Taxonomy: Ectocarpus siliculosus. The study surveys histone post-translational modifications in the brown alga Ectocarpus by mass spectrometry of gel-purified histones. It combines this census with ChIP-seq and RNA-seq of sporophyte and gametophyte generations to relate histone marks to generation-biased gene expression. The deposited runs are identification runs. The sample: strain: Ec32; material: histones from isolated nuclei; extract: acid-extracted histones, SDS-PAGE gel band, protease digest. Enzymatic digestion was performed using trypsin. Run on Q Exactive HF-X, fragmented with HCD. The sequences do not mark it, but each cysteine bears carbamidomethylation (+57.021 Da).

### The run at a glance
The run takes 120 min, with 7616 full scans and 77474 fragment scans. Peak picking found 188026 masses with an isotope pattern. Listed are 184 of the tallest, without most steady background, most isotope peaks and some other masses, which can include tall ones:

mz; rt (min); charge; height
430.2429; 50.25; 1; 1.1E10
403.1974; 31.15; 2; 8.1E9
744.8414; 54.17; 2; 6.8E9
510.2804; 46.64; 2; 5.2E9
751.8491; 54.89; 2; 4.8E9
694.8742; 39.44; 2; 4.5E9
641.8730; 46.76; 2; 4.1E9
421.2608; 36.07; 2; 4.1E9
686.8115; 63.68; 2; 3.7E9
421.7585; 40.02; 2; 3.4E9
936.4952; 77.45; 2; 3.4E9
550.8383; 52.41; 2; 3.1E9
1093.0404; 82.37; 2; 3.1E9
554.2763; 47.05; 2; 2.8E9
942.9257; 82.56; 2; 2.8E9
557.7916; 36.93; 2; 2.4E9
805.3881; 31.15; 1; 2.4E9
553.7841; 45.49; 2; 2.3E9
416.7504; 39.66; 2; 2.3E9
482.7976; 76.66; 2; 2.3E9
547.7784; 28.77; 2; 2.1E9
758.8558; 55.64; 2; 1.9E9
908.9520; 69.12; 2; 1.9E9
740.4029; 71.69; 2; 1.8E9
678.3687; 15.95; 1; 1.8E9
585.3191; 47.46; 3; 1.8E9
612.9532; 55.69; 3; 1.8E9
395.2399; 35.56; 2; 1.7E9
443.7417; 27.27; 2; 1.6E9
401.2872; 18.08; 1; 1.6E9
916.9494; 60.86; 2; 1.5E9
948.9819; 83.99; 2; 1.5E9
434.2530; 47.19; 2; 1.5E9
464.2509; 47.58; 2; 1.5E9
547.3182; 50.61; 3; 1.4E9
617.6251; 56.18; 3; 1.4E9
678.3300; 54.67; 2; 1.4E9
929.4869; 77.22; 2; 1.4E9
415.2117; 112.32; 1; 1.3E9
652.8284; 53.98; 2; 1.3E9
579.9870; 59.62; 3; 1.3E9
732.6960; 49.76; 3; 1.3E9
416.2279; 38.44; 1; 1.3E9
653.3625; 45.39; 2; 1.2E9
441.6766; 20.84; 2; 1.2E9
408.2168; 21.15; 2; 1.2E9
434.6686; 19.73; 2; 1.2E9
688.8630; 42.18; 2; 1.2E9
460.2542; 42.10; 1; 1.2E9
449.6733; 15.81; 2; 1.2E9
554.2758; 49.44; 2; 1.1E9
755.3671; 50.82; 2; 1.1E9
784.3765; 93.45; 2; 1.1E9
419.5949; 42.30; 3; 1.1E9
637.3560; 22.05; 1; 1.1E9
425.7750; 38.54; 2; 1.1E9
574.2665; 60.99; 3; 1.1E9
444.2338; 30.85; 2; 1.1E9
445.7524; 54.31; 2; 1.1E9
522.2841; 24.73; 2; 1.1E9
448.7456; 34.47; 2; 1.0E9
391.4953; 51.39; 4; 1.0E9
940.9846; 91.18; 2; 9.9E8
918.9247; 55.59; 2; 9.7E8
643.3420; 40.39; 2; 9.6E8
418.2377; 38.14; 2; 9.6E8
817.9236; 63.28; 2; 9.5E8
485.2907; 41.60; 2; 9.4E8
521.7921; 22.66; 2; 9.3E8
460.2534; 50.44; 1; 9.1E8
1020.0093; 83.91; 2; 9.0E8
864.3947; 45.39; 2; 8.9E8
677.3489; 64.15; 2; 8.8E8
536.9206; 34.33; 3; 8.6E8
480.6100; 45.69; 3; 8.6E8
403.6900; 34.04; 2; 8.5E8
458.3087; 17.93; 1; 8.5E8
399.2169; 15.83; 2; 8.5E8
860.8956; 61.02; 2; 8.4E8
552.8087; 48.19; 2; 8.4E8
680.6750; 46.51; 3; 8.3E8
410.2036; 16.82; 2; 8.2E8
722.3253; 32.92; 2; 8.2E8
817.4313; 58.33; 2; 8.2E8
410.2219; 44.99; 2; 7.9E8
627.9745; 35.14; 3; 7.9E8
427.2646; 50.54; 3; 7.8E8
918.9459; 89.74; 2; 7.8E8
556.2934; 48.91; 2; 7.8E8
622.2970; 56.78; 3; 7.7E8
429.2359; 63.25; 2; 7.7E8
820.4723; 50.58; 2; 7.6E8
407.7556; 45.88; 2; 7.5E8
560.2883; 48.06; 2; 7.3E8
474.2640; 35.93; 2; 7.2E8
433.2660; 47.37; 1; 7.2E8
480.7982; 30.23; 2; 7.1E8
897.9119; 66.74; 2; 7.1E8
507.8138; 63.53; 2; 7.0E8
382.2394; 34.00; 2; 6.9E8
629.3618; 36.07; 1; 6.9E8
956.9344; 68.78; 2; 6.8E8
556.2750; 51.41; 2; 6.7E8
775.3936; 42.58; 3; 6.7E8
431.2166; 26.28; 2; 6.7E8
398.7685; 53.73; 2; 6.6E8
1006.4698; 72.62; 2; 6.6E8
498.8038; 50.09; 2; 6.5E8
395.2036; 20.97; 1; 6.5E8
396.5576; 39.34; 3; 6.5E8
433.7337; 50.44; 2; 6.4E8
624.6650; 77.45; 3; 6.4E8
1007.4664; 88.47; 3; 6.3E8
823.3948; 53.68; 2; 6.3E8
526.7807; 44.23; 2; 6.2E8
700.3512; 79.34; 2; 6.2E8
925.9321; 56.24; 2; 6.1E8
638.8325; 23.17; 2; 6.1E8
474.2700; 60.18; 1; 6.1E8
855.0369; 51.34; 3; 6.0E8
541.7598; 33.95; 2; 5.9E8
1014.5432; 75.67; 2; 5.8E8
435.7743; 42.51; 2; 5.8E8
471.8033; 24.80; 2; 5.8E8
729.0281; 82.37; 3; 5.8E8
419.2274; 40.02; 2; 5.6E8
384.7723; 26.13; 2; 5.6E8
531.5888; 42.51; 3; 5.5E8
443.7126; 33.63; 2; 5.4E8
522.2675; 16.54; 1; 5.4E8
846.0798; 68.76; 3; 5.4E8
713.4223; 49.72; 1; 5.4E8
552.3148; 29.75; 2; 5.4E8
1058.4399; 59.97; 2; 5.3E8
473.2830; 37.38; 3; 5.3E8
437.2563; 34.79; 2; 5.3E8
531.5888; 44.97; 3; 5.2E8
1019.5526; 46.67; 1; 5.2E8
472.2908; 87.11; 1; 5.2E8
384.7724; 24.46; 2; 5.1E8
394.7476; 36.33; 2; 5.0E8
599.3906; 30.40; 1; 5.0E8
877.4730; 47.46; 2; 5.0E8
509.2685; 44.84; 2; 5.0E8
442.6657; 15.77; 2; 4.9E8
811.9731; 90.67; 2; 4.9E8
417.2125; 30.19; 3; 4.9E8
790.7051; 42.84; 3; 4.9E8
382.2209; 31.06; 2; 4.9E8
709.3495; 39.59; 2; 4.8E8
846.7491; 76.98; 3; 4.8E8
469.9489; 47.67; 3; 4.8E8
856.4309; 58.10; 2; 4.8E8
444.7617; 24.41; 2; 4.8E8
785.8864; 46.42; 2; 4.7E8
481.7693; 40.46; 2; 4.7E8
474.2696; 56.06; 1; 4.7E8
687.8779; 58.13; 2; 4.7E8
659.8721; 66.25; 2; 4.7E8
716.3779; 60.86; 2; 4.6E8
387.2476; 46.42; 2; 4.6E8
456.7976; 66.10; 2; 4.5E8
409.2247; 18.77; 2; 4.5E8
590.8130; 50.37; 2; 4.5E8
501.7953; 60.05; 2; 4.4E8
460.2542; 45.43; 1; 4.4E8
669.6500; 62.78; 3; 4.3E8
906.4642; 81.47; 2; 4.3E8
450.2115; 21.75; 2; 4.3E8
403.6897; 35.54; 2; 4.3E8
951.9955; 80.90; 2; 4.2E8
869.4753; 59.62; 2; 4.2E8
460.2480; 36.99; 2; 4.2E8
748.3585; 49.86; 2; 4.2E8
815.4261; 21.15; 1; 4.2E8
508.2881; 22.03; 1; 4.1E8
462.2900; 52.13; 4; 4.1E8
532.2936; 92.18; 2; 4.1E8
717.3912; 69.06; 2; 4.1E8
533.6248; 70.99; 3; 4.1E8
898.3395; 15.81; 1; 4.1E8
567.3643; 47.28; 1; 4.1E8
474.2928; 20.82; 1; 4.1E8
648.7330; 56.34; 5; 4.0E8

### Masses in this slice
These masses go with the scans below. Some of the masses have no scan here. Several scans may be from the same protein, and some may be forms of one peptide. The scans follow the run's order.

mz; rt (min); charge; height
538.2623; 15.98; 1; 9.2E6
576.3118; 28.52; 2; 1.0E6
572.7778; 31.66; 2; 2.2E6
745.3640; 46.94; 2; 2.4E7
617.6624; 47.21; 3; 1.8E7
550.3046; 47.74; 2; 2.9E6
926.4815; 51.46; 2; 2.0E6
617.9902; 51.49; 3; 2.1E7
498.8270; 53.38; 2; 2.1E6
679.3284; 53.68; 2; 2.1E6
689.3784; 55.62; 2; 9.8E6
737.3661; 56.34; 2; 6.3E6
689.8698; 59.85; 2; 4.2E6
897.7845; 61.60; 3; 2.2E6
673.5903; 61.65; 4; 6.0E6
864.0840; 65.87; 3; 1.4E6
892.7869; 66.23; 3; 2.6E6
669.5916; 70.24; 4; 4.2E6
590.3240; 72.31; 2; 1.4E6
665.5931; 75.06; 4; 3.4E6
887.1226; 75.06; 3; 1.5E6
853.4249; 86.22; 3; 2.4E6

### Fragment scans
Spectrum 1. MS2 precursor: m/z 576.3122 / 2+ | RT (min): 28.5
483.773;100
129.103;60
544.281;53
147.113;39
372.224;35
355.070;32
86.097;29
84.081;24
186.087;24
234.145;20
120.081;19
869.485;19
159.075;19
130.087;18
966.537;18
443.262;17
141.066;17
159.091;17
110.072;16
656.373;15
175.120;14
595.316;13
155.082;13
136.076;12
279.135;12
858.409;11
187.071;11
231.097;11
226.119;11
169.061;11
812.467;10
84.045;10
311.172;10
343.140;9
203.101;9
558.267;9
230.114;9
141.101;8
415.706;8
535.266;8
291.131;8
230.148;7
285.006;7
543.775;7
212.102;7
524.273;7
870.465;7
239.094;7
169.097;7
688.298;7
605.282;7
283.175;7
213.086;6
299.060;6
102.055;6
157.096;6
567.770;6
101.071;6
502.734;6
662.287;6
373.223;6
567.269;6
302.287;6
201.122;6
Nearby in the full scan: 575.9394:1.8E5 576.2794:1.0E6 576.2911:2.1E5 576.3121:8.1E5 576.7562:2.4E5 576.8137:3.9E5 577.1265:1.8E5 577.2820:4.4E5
Likeliest peptide: ANPGGVNVAPQK
Estimated confidence: 0.99
Protein: Uncharacterized protein (Esi_0100_0069, D8LCB6)
Assignments: 84.045 -> imm(Q-NH3); 84.081 -> imm(K-NH3); 101.071 -> imm(Q); 129.103 -> y1-H2O; 130.087 -> y1-NH3; 147.113 -> y1; 169.061 -> b2-NH3; 186.087 -> b2; 212.102 -> internal PGG; 311.172 -> internal PGGV; 372.224 -> y3; 443.262 -> y4; 483.773 -> y10^2; 656.373 -> y6; 812.467 -> y8; 869.485 -> y9; 966.537 -> y10

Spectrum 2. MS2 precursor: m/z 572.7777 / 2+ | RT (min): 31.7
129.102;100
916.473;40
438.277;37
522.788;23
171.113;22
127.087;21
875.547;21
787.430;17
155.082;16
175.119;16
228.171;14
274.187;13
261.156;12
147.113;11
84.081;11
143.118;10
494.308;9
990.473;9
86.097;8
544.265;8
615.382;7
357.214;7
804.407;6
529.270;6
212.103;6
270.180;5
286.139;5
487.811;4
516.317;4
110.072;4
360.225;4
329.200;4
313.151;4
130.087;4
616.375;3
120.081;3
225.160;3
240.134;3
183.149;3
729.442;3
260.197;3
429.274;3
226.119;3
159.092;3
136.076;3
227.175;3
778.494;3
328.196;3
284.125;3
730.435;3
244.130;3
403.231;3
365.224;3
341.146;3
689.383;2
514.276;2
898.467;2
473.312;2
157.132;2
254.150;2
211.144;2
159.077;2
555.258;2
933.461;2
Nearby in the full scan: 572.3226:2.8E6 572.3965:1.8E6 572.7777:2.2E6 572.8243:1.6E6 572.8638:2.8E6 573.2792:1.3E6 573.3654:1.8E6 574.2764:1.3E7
Likeliest peptide: GPGEDTDLVNK
Estimated confidence: 0.99
Protein: Prolyl-tRNA synthetase (Esi_0274_0019, D7FUP3)
Assignments: 84.081 -> imm(K-NH3); 86.097 -> imm(L/I); 127.087 -> a2; 129.102 -> y1-H2O; 130.087 -> y1-NH3; 147.113 -> y1; 155.082 -> b2; 212.103 -> b3; 244.130 -> y2-NH3; 261.156 -> y2; 284.125 -> internal PGE; 313.151 -> a4; 341.146 -> b4; 360.225 -> y3; 473.312 -> y4; 544.265 -> y10^2; 689.383 -> y6; 804.407 -> y7; 933.461 -> y8; 990.473 -> y9
Likely interfering peptide: VKEGDVIEVR, 2+, precursor 572.32. Ions: 175.119 -> y1; 228.171 -> b2; 274.187 -> y2; 357.214 -> b3; 403.231 -> y3; 516.317 -> y4; 615.382 -> y5; 787.430 -> y7; 916.473 -> y8

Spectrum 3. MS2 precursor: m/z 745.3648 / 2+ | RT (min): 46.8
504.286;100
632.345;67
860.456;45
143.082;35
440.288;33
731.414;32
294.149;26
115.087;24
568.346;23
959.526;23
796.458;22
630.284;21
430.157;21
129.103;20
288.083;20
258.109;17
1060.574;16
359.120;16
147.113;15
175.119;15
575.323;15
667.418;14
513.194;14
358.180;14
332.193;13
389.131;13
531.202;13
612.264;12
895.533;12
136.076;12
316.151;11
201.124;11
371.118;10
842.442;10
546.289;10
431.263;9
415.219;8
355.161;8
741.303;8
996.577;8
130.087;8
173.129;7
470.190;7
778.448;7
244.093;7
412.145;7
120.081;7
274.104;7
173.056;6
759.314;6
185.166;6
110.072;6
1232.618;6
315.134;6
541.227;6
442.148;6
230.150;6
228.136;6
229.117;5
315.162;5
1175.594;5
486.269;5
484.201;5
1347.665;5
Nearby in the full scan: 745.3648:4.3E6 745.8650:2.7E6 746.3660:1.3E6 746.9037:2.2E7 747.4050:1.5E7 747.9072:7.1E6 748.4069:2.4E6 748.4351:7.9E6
Likeliest peptide: AADGDTVEVGAPLM[Oxidation]K
Estimated confidence: 0.99
Protein: Dihydrolipoamide acetyltransferase component of pyruvate dehydrogenase complex (Esi_0073_0036, D7G687)
Assignments: 115.087 -> a2; 129.103 -> y1-H2O; 130.087 -> y1-NH3; 143.082 -> b2; 147.113 -> y1; 173.056 -> internal DG; 173.129 -> internal TV-CO; 201.124 -> internal TV; 228.136 -> internal VGA; 229.117 -> internal VE; 230.150 -> y2-CH4SO; 244.093 -> internal ADG; 258.109 -> b3; 274.104 -> internal GDT; 288.083 -> internal DGD; 294.149 -> y2; 315.134 -> b4; 316.151 -> internal DTV; 358.180 -> internal PLM[Oxidation]; 359.120 -> internal ADGD; 389.131 -> internal DGDT; 412.145 -> b5-H2O; 430.157 -> b5; 440.288 -> y4-CH4SO; 504.286 -> y4; 513.194 -> b6-H2O; 531.202 -> b6; 568.346 -> y6-CH4SO; 575.323 -> y5; 612.264 -> b7-H2O; 632.345 -> y6; 667.418 -> y7-CH4SO; 731.414 -> y7; 741.303 -> b8-H2O; 759.314 -> b8; 796.458 -> y8-CH4SO; 842.442 -> y8-H2O; 860.456 -> y8; 959.526 -> y9; 996.577 -> y10-CH4SO; 1060.574 -> y10; 1175.594 -> y11; 1232.618 -> y12

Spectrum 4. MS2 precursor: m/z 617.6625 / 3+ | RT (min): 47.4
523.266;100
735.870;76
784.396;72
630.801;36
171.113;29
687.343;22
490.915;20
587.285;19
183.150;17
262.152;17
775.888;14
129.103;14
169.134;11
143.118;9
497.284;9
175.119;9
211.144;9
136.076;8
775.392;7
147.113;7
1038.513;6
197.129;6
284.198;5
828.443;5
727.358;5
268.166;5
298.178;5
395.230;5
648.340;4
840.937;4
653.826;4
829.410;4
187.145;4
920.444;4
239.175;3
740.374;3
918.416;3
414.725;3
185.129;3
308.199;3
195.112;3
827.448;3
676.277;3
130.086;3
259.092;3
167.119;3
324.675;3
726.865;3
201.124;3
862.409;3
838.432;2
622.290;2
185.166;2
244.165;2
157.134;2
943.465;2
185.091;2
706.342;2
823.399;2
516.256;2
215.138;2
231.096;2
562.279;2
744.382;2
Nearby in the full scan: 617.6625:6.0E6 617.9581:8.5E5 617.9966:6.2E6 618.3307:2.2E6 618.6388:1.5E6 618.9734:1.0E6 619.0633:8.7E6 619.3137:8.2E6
Likeliest peptide: VALPPISPAANGDRTESR
Estimated confidence: 0.99
Protein: Dihydrolipoamide acetyltransferase component of pyruvate dehydrogenase complex (Esi_0073_0036, D7G687)
Assignments: 143.118 -> a2; 157.134 -> internal AL-CO; 167.119 -> internal PP-CO; 171.113 -> b2; 175.119 -> y1; 183.150 -> internal LP-CO; 185.091 -> internal SP; 185.129 -> internal AL; 195.112 -> internal PP; 201.124 -> internal IS; 211.144 -> internal LP; 231.096 -> internal TE; 262.152 -> y2; 284.198 -> b3; 298.178 -> internal PIS; 308.199 -> internal LPP; 324.675 -> y5^2; 395.230 -> internal PPIS; 523.266 -> y15^3; 587.285 -> y11^2; 622.290 -> y12-NH3^2; 630.801 -> y12^2; 648.340 -> y5; 687.343 -> y13^2; 726.865 -> y14-H2O^2; 727.358 -> y14-NH3^2; 735.870 -> y14^2; 775.392 -> y15-H2O^2; 775.888 -> y15-NH3^2; 784.396 -> y15^2; 840.937 -> y16^2

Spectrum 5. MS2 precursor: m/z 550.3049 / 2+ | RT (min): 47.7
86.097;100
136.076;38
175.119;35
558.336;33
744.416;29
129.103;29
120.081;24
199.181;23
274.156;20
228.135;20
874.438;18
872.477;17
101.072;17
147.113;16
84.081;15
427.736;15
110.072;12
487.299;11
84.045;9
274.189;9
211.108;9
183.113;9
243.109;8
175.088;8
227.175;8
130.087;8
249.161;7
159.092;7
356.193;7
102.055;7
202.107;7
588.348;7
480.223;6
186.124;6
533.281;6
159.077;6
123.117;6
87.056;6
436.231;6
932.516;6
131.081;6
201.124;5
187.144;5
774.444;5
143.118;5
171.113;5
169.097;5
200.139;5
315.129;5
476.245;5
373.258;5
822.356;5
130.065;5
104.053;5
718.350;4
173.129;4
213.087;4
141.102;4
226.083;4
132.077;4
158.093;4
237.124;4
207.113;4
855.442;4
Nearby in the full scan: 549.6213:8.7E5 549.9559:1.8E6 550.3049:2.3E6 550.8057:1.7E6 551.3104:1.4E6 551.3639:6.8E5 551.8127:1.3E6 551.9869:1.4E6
Likeliest peptide: LNQWANVVR
Estimated confidence: 0.99
Protein: Prolyl-tRNA synthetase (Esi_0274_0019, D7FUP3)
Assignments: 84.045 -> imm(Q-NH3); 86.097 -> imm(L/I); 87.056 -> imm(N); 101.072 -> imm(Q); 158.093 -> y1-NH3; 159.092 -> imm(W); 175.119 -> y1; 200.139 -> a2; 211.108 -> b2-NH3; 228.135 -> b2; 274.189 -> y2; 356.193 -> b3; 373.258 -> y3; 487.299 -> y4; 558.336 -> y5; 744.416 -> y6; 855.442 -> y7-NH3; 872.477 -> y7

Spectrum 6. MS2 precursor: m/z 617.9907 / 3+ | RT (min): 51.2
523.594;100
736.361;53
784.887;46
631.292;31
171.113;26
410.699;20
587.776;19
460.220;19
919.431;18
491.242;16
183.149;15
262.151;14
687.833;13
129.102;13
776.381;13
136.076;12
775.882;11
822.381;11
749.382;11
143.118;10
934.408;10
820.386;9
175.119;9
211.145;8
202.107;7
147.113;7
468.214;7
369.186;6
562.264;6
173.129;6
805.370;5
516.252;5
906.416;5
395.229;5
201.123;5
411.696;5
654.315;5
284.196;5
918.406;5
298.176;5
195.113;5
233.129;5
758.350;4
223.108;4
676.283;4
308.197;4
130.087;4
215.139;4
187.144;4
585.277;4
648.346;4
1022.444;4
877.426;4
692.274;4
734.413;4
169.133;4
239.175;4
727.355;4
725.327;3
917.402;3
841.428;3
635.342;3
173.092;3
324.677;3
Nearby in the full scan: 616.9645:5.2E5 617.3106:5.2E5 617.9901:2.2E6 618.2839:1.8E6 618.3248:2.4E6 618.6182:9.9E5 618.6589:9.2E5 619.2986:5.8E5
Relative to scan 4, the neutral mass is about 0.98 Da heavier. The peaks in common include scan 4's b2, b3, y1, y2, y5 and y5^2. Shifted by that mass, divided by the ion's charge: scan 4's y11^2 to 587.776, y12^2 to 631.292, y13^2 to 687.833, y14^2 to 736.361, y15^2 to 784.887.
Likeliest peptide: VALPPISPAAN[Deamidated]GDRTESR
Estimated confidence: 0.99
Protein: Dihydrolipoamide acetyltransferase component of pyruvate dehydrogenase complex (Esi_0073_0036, D7G687)
Assignments: 143.118 -> a2; 171.113 -> b2; 173.129 -> internal IS-CO; 175.119 -> y1; 183.149 -> internal LP-CO; 195.113 -> internal PP; 201.123 -> internal IS; 211.145 -> internal LP; 262.151 -> y2; 284.196 -> b3; 298.176 -> internal PIS; 308.197 -> internal LPP; 324.677 -> y5^2; 395.229 -> internal PPIS; 410.699 -> y7^2; 468.214 -> y8^2; 523.594 -> y15^3; 587.776 -> y11^2; 631.292 -> y12^2; 648.346 -> y5; 687.833 -> y13^2; 727.355 -> y14-H2O^2; 736.361 -> y14^2; 775.882 -> y15-H2O^2; 776.381 -> y15-NH3^2; 784.887 -> y15^2; 820.386 -> y7; 841.428 -> y16^2; 917.402 -> y8-H2O

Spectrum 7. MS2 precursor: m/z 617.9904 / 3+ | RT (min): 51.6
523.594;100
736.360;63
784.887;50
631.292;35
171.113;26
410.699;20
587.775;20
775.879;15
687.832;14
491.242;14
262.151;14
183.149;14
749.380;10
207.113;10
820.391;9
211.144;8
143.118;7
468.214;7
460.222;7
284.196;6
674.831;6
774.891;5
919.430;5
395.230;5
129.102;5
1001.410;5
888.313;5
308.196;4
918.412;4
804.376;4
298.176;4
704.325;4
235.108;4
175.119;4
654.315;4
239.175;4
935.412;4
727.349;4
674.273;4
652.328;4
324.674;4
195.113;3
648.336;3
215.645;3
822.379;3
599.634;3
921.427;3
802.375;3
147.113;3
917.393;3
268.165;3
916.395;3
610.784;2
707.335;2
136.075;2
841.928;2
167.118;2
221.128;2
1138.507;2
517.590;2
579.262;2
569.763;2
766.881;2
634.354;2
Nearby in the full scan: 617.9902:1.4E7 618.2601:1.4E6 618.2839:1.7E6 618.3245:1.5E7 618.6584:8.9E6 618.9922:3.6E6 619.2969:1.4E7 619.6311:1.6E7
The same precursor as scan 6 and at about the same time. Recurring here: that scan's y7^2, y8^2, y11^2, y12^2, y13^2, y14^2, y15^2 and y15^3.
Likeliest peptide: VALPPISPAAN[Deamidated]GDRTESR
Estimated confidence: 0.99
Protein: Dihydrolipoamide acetyltransferase component of pyruvate dehydrogenase complex (Esi_0073_0036, D7G687)
Assignments: 143.118 -> a2; 167.118 -> internal PP-CO; 171.113 -> b2; 175.119 -> y1; 183.149 -> internal LP-CO; 195.113 -> internal PP; 211.144 -> internal LP; 262.151 -> y2; 284.196 -> b3; 298.176 -> internal PIS; 308.196 -> internal LPP; 324.674 -> y5^2; 395.230 -> internal PPIS; 410.699 -> y7^2; 468.214 -> y8^2; 523.594 -> y15^3; 579.262 -> y11-NH3^2; 587.775 -> y11^2; 631.292 -> y12^2; 648.336 -> y5; 687.832 -> y13^2; 727.349 -> y14-H2O^2; 736.360 -> y14^2; 775.879 -> y15-H2O^2; 784.887 -> y15^2; 802.375 -> y7-H2O; 820.391 -> y7; 935.412 -> y8

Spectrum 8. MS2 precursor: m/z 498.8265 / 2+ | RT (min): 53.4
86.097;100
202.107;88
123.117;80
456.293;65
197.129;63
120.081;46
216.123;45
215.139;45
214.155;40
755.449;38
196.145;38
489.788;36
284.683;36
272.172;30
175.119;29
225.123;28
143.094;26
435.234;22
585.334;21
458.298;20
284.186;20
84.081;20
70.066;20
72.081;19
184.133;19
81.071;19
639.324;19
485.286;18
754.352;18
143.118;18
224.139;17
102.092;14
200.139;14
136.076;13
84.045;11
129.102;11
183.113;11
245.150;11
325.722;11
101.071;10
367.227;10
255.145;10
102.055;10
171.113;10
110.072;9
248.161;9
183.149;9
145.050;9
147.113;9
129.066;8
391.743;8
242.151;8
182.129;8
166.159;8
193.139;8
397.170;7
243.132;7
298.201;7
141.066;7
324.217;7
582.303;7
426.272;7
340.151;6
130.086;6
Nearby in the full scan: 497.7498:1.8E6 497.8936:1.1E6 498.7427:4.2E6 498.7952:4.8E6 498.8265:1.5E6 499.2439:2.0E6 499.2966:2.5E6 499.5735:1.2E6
Likeliest peptide: QVVIVPITK
Estimated confidence: 0.90
Protein: Prolyl-tRNA synthetase (Esi_0274_0019, D7FUP3)
Assignments: 70.066 -> imm(P); 72.081 -> imm(V); 84.045 -> imm(Q-NH3); 84.081 -> imm(K-NH3); 86.097 -> imm(L/I); 101.071 -> a1; 129.102 -> y1-H2O; 130.086 -> y1-NH3; 147.113 -> y1; 200.139 -> a2; 248.161 -> y2; 458.298 -> y4
Likely interfering peptide: ELDGFYPR, 2+, precursor 498.74. Ions: 175.119 -> y1; 243.132 -> b2; 272.172 -> y2; 435.234 -> y3; 582.303 -> y4; 639.324 -> y5; 754.352 -> y6

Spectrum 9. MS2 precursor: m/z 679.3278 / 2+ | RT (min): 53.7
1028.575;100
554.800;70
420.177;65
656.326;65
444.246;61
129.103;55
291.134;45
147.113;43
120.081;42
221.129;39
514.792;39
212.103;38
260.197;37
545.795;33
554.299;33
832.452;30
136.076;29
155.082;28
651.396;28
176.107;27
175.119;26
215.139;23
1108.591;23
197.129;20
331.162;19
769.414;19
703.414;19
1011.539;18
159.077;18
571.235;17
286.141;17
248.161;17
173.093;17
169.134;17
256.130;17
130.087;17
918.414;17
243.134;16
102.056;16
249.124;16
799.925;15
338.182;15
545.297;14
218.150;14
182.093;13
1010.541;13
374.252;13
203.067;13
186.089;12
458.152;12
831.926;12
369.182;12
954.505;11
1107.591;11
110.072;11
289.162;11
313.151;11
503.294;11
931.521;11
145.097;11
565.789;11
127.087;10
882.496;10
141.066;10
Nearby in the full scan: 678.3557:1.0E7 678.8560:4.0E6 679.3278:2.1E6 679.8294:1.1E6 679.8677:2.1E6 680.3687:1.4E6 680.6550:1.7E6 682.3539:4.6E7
Likeliest peptide: SDDGTLIPDPEAK
Estimated confidence: 0.99
Protein: Prolyl-tRNA synthetase (Esi_0274_0019, D7FUP3)
Assignments: 102.056 -> imm(E); 129.103 -> y1-H2O; 130.087 -> y1-NH3; 147.113 -> y1; 203.067 -> b2; 218.150 -> y2; 444.246 -> y4; 458.152 -> b5-H2O; 571.235 -> b6-H2O; 656.326 -> y6; 769.414 -> y7; 882.496 -> y8

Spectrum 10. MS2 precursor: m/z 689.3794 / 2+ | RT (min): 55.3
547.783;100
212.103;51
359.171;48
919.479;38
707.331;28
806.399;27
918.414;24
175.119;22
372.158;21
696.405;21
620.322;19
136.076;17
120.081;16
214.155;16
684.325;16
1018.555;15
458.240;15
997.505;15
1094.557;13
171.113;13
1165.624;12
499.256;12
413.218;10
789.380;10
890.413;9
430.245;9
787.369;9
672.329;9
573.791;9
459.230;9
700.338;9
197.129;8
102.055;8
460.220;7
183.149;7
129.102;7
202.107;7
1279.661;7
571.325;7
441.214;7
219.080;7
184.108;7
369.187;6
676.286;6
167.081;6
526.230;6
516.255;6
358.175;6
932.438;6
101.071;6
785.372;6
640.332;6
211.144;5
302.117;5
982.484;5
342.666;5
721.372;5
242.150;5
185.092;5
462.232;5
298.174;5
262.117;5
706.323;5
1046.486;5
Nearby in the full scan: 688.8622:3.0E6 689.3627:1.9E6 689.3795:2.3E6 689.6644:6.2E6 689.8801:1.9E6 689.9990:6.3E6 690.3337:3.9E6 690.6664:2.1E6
Compared with scan 4, the neutral mass is about 473.22 Da lighter. Recurring here: that scan's b2 and y1. Moved by the same mass, divided by the ion's charge: scan 4's y14^2 to 499.256 (y10^2 here), y15^2 to 547.783 (y11^2 here).
Likeliest peptide: VALPPISPAANGDR
Estimated confidence: 0.85
Protein: Dihydrolipoamide acetyltransferase component of pyruvate dehydrogenase complex (Esi_0073_0036, D7G687)
Assignments: 171.113 -> b2; 175.119 -> y1; 298.174 -> internal PIS; 499.256 -> y10^2; 547.783 -> y11^2; 700.338 -> y7; 787.369 -> y8; 997.505 -> y10; 1094.557 -> y11
Likely interfering peptide: QIM[Oxidation]ATYPSLNFTPHQM[Oxidation]R, 3+, precursor 689.66. Ions: 242.150 -> b2; 460.220 -> b4; 684.325 -> y5; 785.372 -> y6; 932.438 -> y7; 1046.486 -> y8

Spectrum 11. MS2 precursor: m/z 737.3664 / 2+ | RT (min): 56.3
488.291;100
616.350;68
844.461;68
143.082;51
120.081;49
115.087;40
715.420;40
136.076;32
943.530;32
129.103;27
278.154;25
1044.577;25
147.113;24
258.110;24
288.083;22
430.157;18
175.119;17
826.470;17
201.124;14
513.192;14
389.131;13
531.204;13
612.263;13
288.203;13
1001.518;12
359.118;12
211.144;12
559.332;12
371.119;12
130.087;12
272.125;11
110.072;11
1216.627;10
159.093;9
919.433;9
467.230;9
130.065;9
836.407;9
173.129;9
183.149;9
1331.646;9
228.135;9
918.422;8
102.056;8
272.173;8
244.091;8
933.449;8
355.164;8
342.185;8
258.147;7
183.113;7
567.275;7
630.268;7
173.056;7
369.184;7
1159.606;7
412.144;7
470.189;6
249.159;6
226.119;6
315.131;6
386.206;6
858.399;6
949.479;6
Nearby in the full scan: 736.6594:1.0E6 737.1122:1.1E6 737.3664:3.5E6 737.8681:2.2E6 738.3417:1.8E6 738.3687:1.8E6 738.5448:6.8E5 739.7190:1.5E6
Compared with scan 3, this peptide measures about 16.00 Da lighter. The peaks in common include scan 3's b2, b3, b4, b5, b6 and y1. Moved by the same mass: scan 3's y2 to 278.154, y4 to 488.291, y5 to 559.332, y6 to 616.350, y7 to 715.420.
Likeliest peptide: AADGDTVEVGAPLMK
Estimated confidence: 0.99
Protein: Dihydrolipoamide acetyltransferase component of pyruvate dehydrogenase complex (Esi_0073_0036, D7G687)
Assignments: 102.056 -> imm(E); 115.087 -> a2; 129.103 -> y1-H2O; 130.087 -> y1-NH3; 143.082 -> b2; 147.113 -> y1; 173.056 -> internal DG; 173.129 -> internal TV-CO; 183.113 -> internal TV-H2O; 183.149 -> internal PL-CO; 201.124 -> internal TV; 211.144 -> internal PL; 226.119 -> internal GAP; 228.135 -> internal VGA; 244.091 -> internal ADG; 258.110 -> b3; 278.154 -> y2; 288.083 -> internal DGD; 315.131 -> b4; 342.185 -> internal PLM; 359.118 -> internal ADGD; 389.131 -> internal DGDT; 412.144 -> b5-H2O; 430.157 -> b5; 488.291 -> y4; 513.192 -> b6-H2O; 531.204 -> b6; 559.332 -> y5; 612.263 -> b7-H2O; 616.350 -> y6; 630.268 -> b7; 715.420 -> y7; 844.461 -> y8; 943.530 -> y9; 1044.577 -> y10; 1159.606 -> y11; 1216.627 -> y12; 1331.646 -> y13

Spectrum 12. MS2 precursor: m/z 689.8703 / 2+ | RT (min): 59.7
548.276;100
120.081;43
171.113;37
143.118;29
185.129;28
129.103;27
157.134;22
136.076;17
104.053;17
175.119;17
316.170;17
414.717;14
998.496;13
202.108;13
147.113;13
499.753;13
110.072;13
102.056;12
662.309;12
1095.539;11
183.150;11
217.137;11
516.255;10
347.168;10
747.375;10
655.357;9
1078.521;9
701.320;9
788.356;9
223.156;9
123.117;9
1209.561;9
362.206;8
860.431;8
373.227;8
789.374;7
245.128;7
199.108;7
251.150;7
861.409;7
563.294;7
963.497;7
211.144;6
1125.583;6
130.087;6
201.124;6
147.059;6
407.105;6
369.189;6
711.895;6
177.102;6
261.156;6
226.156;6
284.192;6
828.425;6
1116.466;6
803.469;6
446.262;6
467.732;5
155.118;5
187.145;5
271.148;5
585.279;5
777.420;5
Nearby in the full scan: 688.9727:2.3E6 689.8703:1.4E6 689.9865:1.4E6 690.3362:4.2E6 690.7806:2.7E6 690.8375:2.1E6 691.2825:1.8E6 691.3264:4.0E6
Relative to scan 10, this peptide measures about 0.98 Da heavier. Recurring here: that scan's b2 and y1. Moved by the same mass, divided by the ion's charge: that scan's y7 to 701.320, y8 to 788.356, y10 to 998.496, y10^2 to 499.753, y11 to 1095.539.
Likeliest peptide: VALPPISPAAN[Deamidated]GDR
Estimated confidence: 0.95
Protein: Dihydrolipoamide acetyltransferase component of pyruvate dehydrogenase complex (Esi_0073_0036, D7G687)
Assignments: 143.118 -> a2; 171.113 -> b2; 175.119 -> y1; 284.192 -> b3; 347.168 -> y3; 499.753 -> y10^2; 548.276 -> y11^2; 701.320 -> y7; 788.356 -> y8; 998.496 -> y10; 1078.521 -> y11-NH3; 1095.539 -> y11

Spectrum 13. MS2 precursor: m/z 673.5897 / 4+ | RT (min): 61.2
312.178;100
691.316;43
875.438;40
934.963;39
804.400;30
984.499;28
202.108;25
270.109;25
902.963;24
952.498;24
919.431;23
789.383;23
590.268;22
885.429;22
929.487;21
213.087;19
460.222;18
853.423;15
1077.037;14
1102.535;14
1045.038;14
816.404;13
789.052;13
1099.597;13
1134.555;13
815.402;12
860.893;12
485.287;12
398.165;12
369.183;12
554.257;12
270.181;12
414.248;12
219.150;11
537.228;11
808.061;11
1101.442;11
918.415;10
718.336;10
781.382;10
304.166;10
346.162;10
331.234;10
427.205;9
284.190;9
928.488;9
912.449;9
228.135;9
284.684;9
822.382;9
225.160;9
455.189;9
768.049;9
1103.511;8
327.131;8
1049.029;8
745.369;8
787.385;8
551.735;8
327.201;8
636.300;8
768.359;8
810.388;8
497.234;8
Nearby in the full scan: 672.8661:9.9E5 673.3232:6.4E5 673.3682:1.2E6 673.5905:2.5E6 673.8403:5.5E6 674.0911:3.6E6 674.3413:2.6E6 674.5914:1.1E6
Likeliest peptide: AVVGPDGQVVARPM[Oxidation]M[Oxidation]YLALTYDHR
Estimated confidence: 0.99
Protein: Dihydrolipoamide acetyltransferase component of pyruvate dehydrogenase complex (Esi_0073_0036, D7G687)
Assignments: 213.087 -> internal PD; 228.135 -> internal QV; 270.109 -> internal GPD; 270.181 -> b3; 312.178 -> y2; 327.131 -> internal GPDG; 327.201 -> b4; 346.162 -> y5^2; 398.165 -> internal PDGQ; 427.205 -> y3; 497.234 -> internal PDGQV; 590.268 -> y4; 691.316 -> y5; 789.052 -> y20^3; 789.383 -> y20^3 13C; 804.400 -> y6; 808.061 -> y21^3; 853.423 -> y14-CH4SO^2; 875.438 -> y7; 885.429 -> y14^2; 902.963 -> y15-CH4SO^2; 934.963 -> y15^2; 952.498 -> y16-CH4SO^2; 984.499 -> y16^2; 1045.038 -> y18-CH4SO^2; 1077.037 -> y18^2; 1134.555 -> y19^2

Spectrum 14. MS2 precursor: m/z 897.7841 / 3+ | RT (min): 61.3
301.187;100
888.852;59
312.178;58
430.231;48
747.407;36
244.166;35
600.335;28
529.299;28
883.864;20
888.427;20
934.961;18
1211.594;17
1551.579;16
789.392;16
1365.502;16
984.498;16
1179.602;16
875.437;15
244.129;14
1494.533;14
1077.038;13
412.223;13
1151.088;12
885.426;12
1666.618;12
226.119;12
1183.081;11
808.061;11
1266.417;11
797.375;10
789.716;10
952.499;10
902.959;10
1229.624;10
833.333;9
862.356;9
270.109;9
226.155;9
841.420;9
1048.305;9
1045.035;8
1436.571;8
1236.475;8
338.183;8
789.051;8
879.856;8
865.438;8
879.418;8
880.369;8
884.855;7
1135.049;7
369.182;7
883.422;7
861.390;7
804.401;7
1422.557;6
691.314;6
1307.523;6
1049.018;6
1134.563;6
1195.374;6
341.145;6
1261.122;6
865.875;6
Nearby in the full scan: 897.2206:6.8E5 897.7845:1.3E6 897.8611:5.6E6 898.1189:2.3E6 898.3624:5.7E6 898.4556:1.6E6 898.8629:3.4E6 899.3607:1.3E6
The same neutral mass as scan 13, in a different charge state and at about the same time. The peaks in common include that scan's y6, y7, y14^2, y15^2, y16^2, y18^2, y19^2 and y21^3.
Likeliest peptide: AVVGPDGQVVARPM[Oxidation]M[Oxidation]YLALTYDHR
Estimated confidence: 0.99
Protein: Dihydrolipoamide acetyltransferase component of pyruvate dehydrogenase complex (Esi_0073_0036, D7G687)
Assignments: 312.178 -> y2; 691.314 -> y5; 804.401 -> y6; 808.061 -> y21^3; 875.437 -> y7; 885.426 -> y14^2; 902.959 -> y15-CH4SO^2; 934.961 -> y15^2; 952.499 -> y16-CH4SO^2; 984.498 -> y16^2; 1045.035 -> y18-CH4SO^2; 1077.038 -> y18^2; 1134.563 -> y19^2; 1183.081 -> y20^2; 1211.594 -> y21^2; 1261.122 -> y22^2

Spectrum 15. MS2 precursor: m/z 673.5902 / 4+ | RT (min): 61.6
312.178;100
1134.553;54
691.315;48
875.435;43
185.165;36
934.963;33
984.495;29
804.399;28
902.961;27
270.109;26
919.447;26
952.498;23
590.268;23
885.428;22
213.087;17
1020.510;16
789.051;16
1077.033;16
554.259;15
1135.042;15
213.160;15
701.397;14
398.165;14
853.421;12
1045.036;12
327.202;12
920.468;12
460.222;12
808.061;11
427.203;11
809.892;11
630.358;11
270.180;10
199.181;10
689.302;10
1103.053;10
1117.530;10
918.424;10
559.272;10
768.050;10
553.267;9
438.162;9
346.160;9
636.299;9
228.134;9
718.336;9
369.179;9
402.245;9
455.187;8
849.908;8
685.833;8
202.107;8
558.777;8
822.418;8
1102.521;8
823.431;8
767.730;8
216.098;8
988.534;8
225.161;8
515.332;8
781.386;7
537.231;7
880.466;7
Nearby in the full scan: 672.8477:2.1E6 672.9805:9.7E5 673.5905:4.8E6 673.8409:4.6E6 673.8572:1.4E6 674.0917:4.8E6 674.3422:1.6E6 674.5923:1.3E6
The same neutral mass as scan 14, in a different charge state and at about the same time. The peaks in common include scan 14's y6, y7, y14^2, y15^2, y16^2, y18^2, y19^2 and y21^3.
Likeliest peptide: AVVGPDGQVVARPM[Oxidation]M[Oxidation]YLALTYDHR
Estimated confidence: 0.99
Protein: Dihydrolipoamide acetyltransferase component of pyruvate dehydrogenase complex (Esi_0073_0036, D7G687)
Assignments: 213.087 -> internal PD; 228.134 -> internal QV; 270.109 -> internal GPD; 270.180 -> b3; 312.178 -> y2; 327.202 -> b4; 346.160 -> y5^2; 369.179 -> internal VGPD; 398.165 -> internal PDGQ; 427.203 -> y3; 590.268 -> y4; 691.315 -> y5; 789.051 -> y20^3; 804.399 -> y6; 808.061 -> y21^3; 823.431 -> b9; 849.908 -> y13^2; 853.421 -> y14-CH4SO^2; 875.435 -> y7; 885.428 -> y14^2; 902.961 -> y15-CH4SO^2; 934.963 -> y15^2; 952.498 -> y16-CH4SO^2; 984.495 -> y16^2; 1045.036 -> y18-CH4SO^2; 1077.033 -> y18^2; 1134.553 -> y19^2

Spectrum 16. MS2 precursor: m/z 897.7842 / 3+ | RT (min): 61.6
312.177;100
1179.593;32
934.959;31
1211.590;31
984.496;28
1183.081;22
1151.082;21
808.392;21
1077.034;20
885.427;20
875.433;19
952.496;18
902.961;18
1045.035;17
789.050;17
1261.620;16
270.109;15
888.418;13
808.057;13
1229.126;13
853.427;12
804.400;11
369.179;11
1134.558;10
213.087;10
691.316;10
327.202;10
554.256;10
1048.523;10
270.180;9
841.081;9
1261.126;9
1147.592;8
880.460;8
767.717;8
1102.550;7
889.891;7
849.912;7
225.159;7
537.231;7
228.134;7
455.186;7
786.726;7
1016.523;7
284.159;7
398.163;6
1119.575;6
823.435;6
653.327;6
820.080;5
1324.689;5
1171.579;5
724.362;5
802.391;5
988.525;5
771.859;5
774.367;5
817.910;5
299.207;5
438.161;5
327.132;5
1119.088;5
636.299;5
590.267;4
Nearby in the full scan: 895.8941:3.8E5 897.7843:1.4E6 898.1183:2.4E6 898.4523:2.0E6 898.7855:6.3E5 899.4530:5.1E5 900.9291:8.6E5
Same precursor as scan 14 and at about the same time. The peaks in common include that scan's y15^2, y16^2, y18^2, y19^2, y20^2, y21^2, y21^3 and y22^2.
Likeliest peptide: AVVGPDGQVVARPM[Oxidation]M[Oxidation]YLALTYDHR
Estimated confidence: 0.99
Protein: Dihydrolipoamide acetyltransferase component of pyruvate dehydrogenase complex (Esi_0073_0036, D7G687)
Assignments: 213.087 -> internal PD; 228.134 -> internal QV; 270.109 -> internal GPD; 270.180 -> b3; 299.207 -> a4; 312.177 -> y2; 327.132 -> internal GPDG; 327.202 -> b4; 369.179 -> internal VGPD; 590.267 -> y4; 691.316 -> y5; 724.362 -> b8; 771.859 -> y12^2; 804.400 -> y6; 808.057 -> y21^3; 808.392 -> y21^3 13C; 817.910 -> y13-CH4SO^2; 823.435 -> b9; 841.081 -> y22^3; 849.912 -> y13^2; 853.427 -> y14-CH4SO^2; 875.433 -> y7; 885.427 -> y14^2; 902.961 -> y15-CH4SO^2; 934.959 -> y15^2; 952.496 -> y16-CH4SO^2; 984.496 -> y16^2; 988.525 -> y8; 1016.523 -> y17-CH4SO^2; 1045.035 -> y18-CH4SO^2; 1048.523 -> y17^2; 1077.034 -> y18^2; 1102.550 -> y19-CH4SO^2; 1134.558 -> y19^2; 1151.082 -> y20-CH4SO^2; 1179.593 -> y21-CH4SO^2; 1183.081 -> y20^2; 1211.590 -> y21^2; 1229.126 -> y22-CH4SO^2; 1261.126 -> y22^2; 1261.620 -> y22^2 13C

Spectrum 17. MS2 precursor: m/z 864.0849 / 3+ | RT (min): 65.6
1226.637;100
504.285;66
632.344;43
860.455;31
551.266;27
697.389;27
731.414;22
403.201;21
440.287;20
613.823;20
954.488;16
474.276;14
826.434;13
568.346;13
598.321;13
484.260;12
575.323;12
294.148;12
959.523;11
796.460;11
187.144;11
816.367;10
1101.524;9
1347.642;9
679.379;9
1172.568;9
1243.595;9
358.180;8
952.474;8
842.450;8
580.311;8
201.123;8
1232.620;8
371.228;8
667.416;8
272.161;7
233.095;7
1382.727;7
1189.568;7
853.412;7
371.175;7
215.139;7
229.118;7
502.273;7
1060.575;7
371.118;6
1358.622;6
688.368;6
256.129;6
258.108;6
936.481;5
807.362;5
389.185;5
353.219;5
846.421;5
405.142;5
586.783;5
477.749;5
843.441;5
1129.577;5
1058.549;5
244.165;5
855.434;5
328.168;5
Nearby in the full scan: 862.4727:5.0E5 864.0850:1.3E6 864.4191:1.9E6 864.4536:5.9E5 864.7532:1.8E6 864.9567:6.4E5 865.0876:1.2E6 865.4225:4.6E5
Relative to scan 3, the neutral mass is about 1100.52 Da heavier. Shared peaks include scan 3's y4, y5, y6, y7, y8, y9, y10 and y12. Moved by the same mass: scan 3's b2 to 1243.595 (b13 here), b3 to 1358.622 (b14 here).
Likeliest peptide: APSAGTLVEQM[Oxidation]AADGDTVEVGAPLM[Oxidation]K
Estimated confidence: 0.95
Protein: Dihydrolipoamide acetyltransferase component of pyruvate dehydrogenase complex (Esi_0073_0036, D7G687)
Assignments: 187.144 -> internal TL-CO; 201.123 -> internal TV; 215.139 -> internal TL; 229.118 -> internal VE; 256.129 -> b3; 258.108 -> internal EQ; 272.161 -> internal GTL; 294.148 -> y2; 358.180 -> internal PLM[Oxidation]; 371.228 -> internal GTLV; 405.142 -> internal EQM[Oxidation]; 440.287 -> y4-CH4SO; 504.285 -> y4; 568.346 -> y6-CH4SO; 575.323 -> y5; 580.311 -> b7-H2O; 598.321 -> b7; 632.344 -> y6; 667.416 -> y7-CH4SO; 679.379 -> b8-H2O; 697.389 -> b8; 731.414 -> y7; 796.460 -> y8-CH4SO; 826.434 -> b9; 842.450 -> y8-H2O; 860.455 -> y8; 936.481 -> b10-H2O; 954.488 -> b10; 959.523 -> y9; 1060.575 -> y10; 1101.524 -> b11; 1172.568 -> b12; 1232.620 -> y12; 1243.595 -> b13; 1347.642 -> y13; 1358.622 -> b14

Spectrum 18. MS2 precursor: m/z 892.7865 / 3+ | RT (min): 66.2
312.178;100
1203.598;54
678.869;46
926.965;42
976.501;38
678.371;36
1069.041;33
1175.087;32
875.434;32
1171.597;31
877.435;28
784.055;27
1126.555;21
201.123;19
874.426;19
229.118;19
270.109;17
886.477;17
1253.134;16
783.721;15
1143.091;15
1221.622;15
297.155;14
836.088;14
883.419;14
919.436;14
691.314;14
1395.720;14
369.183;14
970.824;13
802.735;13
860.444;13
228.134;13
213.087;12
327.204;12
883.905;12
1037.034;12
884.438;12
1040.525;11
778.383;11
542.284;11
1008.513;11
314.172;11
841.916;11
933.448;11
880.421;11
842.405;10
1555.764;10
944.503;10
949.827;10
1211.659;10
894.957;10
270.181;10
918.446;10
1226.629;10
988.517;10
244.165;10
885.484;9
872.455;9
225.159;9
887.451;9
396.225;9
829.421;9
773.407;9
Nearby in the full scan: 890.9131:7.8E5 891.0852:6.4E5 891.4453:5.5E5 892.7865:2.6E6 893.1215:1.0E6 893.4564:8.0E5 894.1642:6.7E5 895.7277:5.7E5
Likeliest peptide: AVVGPDGQVVARPMM[Oxidation]YLALTYDHR via the M+1 peak
Estimated confidence: 0.55
Competing matches: AVVGPDGQVVARPM[Oxidation]MYLALTYDHR via the M+1 peak, 0.40
Protein: Dihydrolipoamide acetyltransferase component of pyruvate dehydrogenase complex (Esi_0073_0036, D7G687)
Assignments (best match): 213.087 -> internal PD; 228.134 -> internal QV; 270.109 -> internal GPD; 270.181 -> b3; 312.178 -> y2; 327.204 -> b4; 691.314 -> y5; 802.735 -> y21^3; 841.916 -> y13^2; 875.434 -> y7; 877.435 -> y14^2; 918.446 -> y15-NH3^2; 926.965 -> y15^2; 944.503 -> y16-CH4SO^2; 976.501 -> y16^2; 988.517 -> y8; 1040.525 -> y17^2; 1069.041 -> y18^2; 1126.555 -> y19^2; 1171.597 -> y21-CH4SO^2; 1175.087 -> y20^2; 1203.598 -> y21^2; 1253.134 -> y22^2

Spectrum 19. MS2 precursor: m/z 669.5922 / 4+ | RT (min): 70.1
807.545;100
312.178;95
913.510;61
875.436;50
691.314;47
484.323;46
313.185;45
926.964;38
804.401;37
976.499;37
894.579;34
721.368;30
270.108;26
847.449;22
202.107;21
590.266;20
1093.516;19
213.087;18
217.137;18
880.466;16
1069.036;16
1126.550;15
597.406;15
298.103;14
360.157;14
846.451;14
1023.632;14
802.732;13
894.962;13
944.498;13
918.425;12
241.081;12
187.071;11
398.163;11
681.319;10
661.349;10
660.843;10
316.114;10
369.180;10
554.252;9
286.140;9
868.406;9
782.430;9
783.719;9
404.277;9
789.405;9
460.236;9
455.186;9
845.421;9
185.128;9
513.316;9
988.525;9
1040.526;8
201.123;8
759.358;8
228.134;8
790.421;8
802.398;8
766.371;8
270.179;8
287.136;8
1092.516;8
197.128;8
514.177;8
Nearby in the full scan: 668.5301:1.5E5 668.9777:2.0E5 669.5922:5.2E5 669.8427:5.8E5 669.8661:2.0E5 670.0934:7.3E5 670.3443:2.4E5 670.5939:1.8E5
Relative to scan 13, this peptide measures about 15.99 Da lighter. Recurring here: scan 13's b3, y2, y4, y5, y6 and y7. Shifted by that mass, divided by the ion's charge: scan 13's y15^2 to 926.964, y16^2 to 976.499, y18^2 to 1069.036, y19^2 to 1126.550, y20^3 to 783.719.
Likeliest peptide: AVVGPDGQVVARPMM[Oxidation]YLALTYDHR
Estimated confidence: 0.55
Competing matches: AVVGPDGQVVARPM[Oxidation]MYLALTYDHR, 0.40
Protein: Dihydrolipoamide acetyltransferase component of pyruvate dehydrogenase complex (Esi_0073_0036, D7G687)
Assignments (best match): 270.108 -> internal GPD; 270.179 -> b3; 312.178 -> y2; 369.180 -> internal VGPD; 398.163 -> internal PDGQ; 590.266 -> y4; 691.314 -> y5; 783.719 -> y20^3; 802.732 -> y21^3; 804.401 -> y6; 875.436 -> y7; 894.962 -> y15-CH4SO^2; 926.964 -> y15^2; 944.498 -> y16-CH4SO^2; 976.499 -> y16^2; 988.525 -> y8; 1040.526 -> y17^2; 1069.036 -> y18^2; 1126.550 -> y19^2
Likely interfering peptide: EGEESPILPVLR, 2+, precursor 669.87. Ions: 187.071 -> b2; 316.114 -> b3; 484.323 -> y4; 597.406 -> y5; 807.545 -> y7; 894.579 -> y8

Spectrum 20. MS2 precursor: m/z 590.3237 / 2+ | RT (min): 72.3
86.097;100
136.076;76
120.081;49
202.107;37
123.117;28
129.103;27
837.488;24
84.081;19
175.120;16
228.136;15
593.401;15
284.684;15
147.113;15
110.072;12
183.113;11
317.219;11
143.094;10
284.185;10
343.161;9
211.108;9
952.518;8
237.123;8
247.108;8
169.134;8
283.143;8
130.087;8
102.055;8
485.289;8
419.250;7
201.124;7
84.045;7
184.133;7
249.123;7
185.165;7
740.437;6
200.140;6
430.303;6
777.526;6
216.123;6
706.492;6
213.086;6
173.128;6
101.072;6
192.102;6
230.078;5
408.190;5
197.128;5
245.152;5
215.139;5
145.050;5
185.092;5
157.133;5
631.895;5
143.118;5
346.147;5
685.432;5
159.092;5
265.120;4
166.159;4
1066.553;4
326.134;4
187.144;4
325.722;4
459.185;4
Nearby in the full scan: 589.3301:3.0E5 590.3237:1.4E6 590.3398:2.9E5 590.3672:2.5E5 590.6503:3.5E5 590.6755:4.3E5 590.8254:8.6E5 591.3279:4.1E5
Likeliest peptide: LNDPFYIGLK
Estimated confidence: 0.99
Protein: Malic enzyme (Esi_0003_0295, D7FW76)
Assignments: 84.081 -> imm(K-NH3); 86.097 -> imm(L/I); 120.081 -> imm(F); 129.103 -> y1-H2O; 130.087 -> y1-NH3; 136.076 -> imm(Y); 147.113 -> y1; 185.092 -> internal DP-CO; 200.140 -> a2; 211.108 -> b2-NH3; 213.086 -> internal DP; 228.136 -> b2; 230.078 -> internal ND; 317.219 -> y3; 326.134 -> b3-NH3; 343.161 -> b3; 408.190 -> internal PFY; 419.250 -> y7^2; 430.303 -> y4; 740.437 -> y6; 837.488 -> y7; 952.518 -> y8; 1066.553 -> y9

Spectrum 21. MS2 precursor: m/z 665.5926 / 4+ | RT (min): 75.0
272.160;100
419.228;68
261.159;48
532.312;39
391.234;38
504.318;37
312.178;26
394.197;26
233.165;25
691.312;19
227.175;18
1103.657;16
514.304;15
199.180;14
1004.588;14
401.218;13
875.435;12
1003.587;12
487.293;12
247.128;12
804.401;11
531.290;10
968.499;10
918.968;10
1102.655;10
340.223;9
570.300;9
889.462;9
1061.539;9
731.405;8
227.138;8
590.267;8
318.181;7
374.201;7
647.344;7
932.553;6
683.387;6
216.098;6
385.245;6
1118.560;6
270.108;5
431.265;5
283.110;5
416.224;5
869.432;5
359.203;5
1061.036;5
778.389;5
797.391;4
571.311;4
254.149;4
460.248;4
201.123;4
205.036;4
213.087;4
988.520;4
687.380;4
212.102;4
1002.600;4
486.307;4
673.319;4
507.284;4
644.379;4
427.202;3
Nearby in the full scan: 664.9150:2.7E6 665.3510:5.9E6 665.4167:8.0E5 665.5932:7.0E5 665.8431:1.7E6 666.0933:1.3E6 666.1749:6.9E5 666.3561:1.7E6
Compared with scan 13, this peptide measures about 31.99 Da lighter. Shared peaks include scan 13's y2, y3, y4, y5, y6 and y7. Shifted by that mass, divided by the ion's charge: that scan's y14^2 to 869.432, y15^2 to 918.968, y16^2 to 968.499, y18^2 to 1061.036, y19^2 to 1118.560.
Likeliest peptide: AVVGPDGQVVARPMMYLALTYDHR
Estimated confidence: 0.99
Protein: Dihydrolipoamide acetyltransferase component of pyruvate dehydrogenase complex (Esi_0073_0036, D7G687)
Assignments: 312.178 -> y2; 427.202 -> y3; 590.267 -> y4; 691.312 -> y5; 778.389 -> y20^3; 797.391 -> y21^3; 804.401 -> y6; 869.432 -> y14^2; 875.435 -> y7; 918.968 -> y15^2; 968.499 -> y16^2; 988.520 -> y8; 1061.036 -> y18^2; 1061.539 -> y18^2 13C; 1118.560 -> y19^2

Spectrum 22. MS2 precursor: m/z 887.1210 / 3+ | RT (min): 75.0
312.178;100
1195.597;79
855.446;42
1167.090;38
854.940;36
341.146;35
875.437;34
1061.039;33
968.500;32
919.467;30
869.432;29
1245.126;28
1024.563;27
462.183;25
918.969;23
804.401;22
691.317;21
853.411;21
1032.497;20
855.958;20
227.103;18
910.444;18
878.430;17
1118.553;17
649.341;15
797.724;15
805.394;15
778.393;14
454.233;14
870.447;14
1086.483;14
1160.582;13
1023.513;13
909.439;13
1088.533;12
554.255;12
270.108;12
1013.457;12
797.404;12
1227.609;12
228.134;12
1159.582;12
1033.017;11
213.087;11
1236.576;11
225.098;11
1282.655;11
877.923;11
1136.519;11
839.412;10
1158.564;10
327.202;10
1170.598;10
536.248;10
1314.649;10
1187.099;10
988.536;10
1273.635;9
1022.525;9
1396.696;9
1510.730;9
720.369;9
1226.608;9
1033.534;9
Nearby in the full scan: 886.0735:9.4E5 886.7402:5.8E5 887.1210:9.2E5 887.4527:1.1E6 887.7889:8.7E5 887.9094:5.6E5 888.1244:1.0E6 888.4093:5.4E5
Same neutral mass as scan 21, at another charge and at about the same time. Shared peaks include that scan's y5, y6, y7, y14^2, y15^2, y16^2, y18^2 and y19^2.
Likeliest peptide: AVVGPDGQVVARPMMYLALTYDHR
Estimated confidence: 0.99
Protein: Dihydrolipoamide acetyltransferase component of pyruvate dehydrogenase complex (Esi_0073_0036, D7G687)
Assignments: 213.087 -> internal PD; 228.134 -> internal QV; 270.108 -> internal GPD; 312.178 -> y2; 327.202 -> b4; 691.317 -> y5; 804.401 -> y6; 869.432 -> y14^2; 875.437 -> y7; 918.969 -> y15^2; 919.467 -> y15^2 13C; 968.500 -> y16^2; 1061.039 -> y18^2; 1118.553 -> y19^2; 1158.564 -> y20-NH3^2; 1167.090 -> y20^2; 1195.597 -> y21^2; 1245.126 -> y22^2; 1510.730 -> y12

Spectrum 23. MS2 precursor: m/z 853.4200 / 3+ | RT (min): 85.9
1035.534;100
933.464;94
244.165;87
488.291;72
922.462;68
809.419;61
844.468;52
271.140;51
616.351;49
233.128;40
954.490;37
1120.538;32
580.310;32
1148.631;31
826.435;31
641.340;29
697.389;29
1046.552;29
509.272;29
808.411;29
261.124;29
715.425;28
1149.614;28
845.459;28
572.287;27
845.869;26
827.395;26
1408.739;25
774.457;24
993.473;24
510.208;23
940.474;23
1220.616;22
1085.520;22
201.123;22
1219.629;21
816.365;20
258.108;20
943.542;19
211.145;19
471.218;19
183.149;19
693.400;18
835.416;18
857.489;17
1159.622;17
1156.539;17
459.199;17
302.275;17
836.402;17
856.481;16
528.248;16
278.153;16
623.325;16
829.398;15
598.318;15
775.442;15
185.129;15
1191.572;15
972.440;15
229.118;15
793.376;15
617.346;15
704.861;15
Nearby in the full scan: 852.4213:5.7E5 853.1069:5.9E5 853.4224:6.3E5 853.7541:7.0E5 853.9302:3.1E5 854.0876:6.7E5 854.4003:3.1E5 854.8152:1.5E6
Against scan 17, the neutral mass is about 31.99 Da lighter. The peaks in common include scan 17's b7, b8, b9 and b10.
Likeliest peptide: APSAGTLVEQMAADGDTVEVGAPLMK
Estimated confidence: 0.90
Protein: Dihydrolipoamide acetyltransferase component of pyruvate dehydrogenase complex (Esi_0073_0036, D7G687)
Assignments: 258.108 -> internal AAD; 261.124 -> y2-NH3; 278.153 -> y2; 488.291 -> y4; 580.310 -> y11^2; 598.318 -> b7; 616.351 -> y6; 697.389 -> b8; 715.425 -> y7; 808.411 -> b9-H2O; 826.435 -> b9; 844.468 -> y8; 943.542 -> y9; 954.490 -> b10; 972.440 -> y19-NH3^2; 1085.520 -> b11; 1159.622 -> y11
Likely interfering peptide: AAQEAGIGELPPEGEYAVGNIFVPK, 3+, precursor 852.77. Ions: 244.165 -> y2; 271.140 -> b3; 471.218 -> b5; 774.457 -> y7; 827.395 -> b9; 940.474 -> b10

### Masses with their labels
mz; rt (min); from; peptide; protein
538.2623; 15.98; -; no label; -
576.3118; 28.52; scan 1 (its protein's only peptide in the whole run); ANPGGVNVAPQK; Uncharacterized protein (D8LCB6) (rests on one peptide)
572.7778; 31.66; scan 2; GPGEDTDLVNK; Prolyl-tRNA synthetase (D7FUP3)
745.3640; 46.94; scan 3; AADGDTVEVGAPLM[Oxidation]K; Dihydrolipoamide acetyltransferase component of pyruvate dehydrogenase complex (D7G687)
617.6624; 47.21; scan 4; VALPPISPAANGDRTESR; Dihydrolipoamide acetyltransferase component of pyruvate dehydrogenase complex (D7G687)
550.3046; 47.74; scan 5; LNQWANVVR; Prolyl-tRNA synthetase (D7FUP3)
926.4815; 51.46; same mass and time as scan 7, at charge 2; VALPPISPAAN[Deamidated]GDRTESR; Dihydrolipoamide acetyltransferase component of pyruvate dehydrogenase complex (D7G687)
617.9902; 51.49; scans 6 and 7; VALPPISPAAN[Deamidated]GDRTESR; Dihydrolipoamide acetyltransferase component of pyruvate dehydrogenase complex (D7G687)
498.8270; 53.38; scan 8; QVVIVPITK; Prolyl-tRNA synthetase (D7FUP3)
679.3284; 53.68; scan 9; SDDGTLIPDPEAK; Prolyl-tRNA synthetase (D7FUP3)
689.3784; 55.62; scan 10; VALPPISPAANGDR; Dihydrolipoamide acetyltransferase component of pyruvate dehydrogenase complex (D7G687)
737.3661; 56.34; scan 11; AADGDTVEVGAPLMK; Dihydrolipoamide acetyltransferase component of pyruvate dehydrogenase complex (D7G687)
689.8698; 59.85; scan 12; VALPPISPAAN[Deamidated]GDR; Dihydrolipoamide acetyltransferase component of pyruvate dehydrogenase complex (D7G687)
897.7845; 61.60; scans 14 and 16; AVVGPDGQVVARPM[Oxidation]M[Oxidation]YLALTYDHR; Dihydrolipoamide acetyltransferase component of pyruvate dehydrogenase complex (D7G687)
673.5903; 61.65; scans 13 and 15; AVVGPDGQVVARPM[Oxidation]M[Oxidation]YLALTYDHR; Dihydrolipoamide acetyltransferase component of pyruvate dehydrogenase complex (D7G687)
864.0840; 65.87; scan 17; APSAGTLVEQM[Oxidation]AADGDTVEVGAPLM[Oxidation]K; Dihydrolipoamide acetyltransferase component of pyruvate dehydrogenase complex (D7G687)
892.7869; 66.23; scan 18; AVVGPDGQVVARPMM[Oxidation]YLALTYDHR via the M+1 peak (site uncertain); Dihydrolipoamide acetyltransferase component of pyruvate dehydrogenase complex (D7G687)
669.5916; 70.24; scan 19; AVVGPDGQVVARPMM[Oxidation]YLALTYDHR (site uncertain); Dihydrolipoamide acetyltransferase component of pyruvate dehydrogenase complex (D7G687)
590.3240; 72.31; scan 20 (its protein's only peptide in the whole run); LNDPFYIGLK; Malic enzyme (D7FW76) (rests on one peptide)
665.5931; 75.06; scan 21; AVVGPDGQVVARPMMYLALTYDHR; Dihydrolipoamide acetyltransferase component of pyruvate dehydrogenase complex (D7G687)
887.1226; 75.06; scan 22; AVVGPDGQVVARPMMYLALTYDHR; Dihydrolipoamide acetyltransferase component of pyruvate dehydrogenase complex (D7G687)
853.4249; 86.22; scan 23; APSAGTLVEQMAADGDTVEVGAPLMK; Dihydrolipoamide acetyltransferase component of pyruvate dehydrogenase complex (D7G687)

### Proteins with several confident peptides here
- Scans 2, 5, 8 and 9: 4 peptides of Prolyl-tRNA synthetase (Esi_0274_0019, D7FUP3). These scans cover residues 190-202, 235-243 and 390-409 of its 492 residues.
- Scans 3, 4, 6, 7, 10, 11, 12, 13, 14, 15, 16, 17, 18, 19, 21, 22 and 23: 5 peptides of Dihydrolipoamide acetyltransferase component of pyruvate dehydrogenase complex (Esi_0073_0036, D7G687). These scans cover residues 123-148, 213-230 and 358-381 of its 409 residues.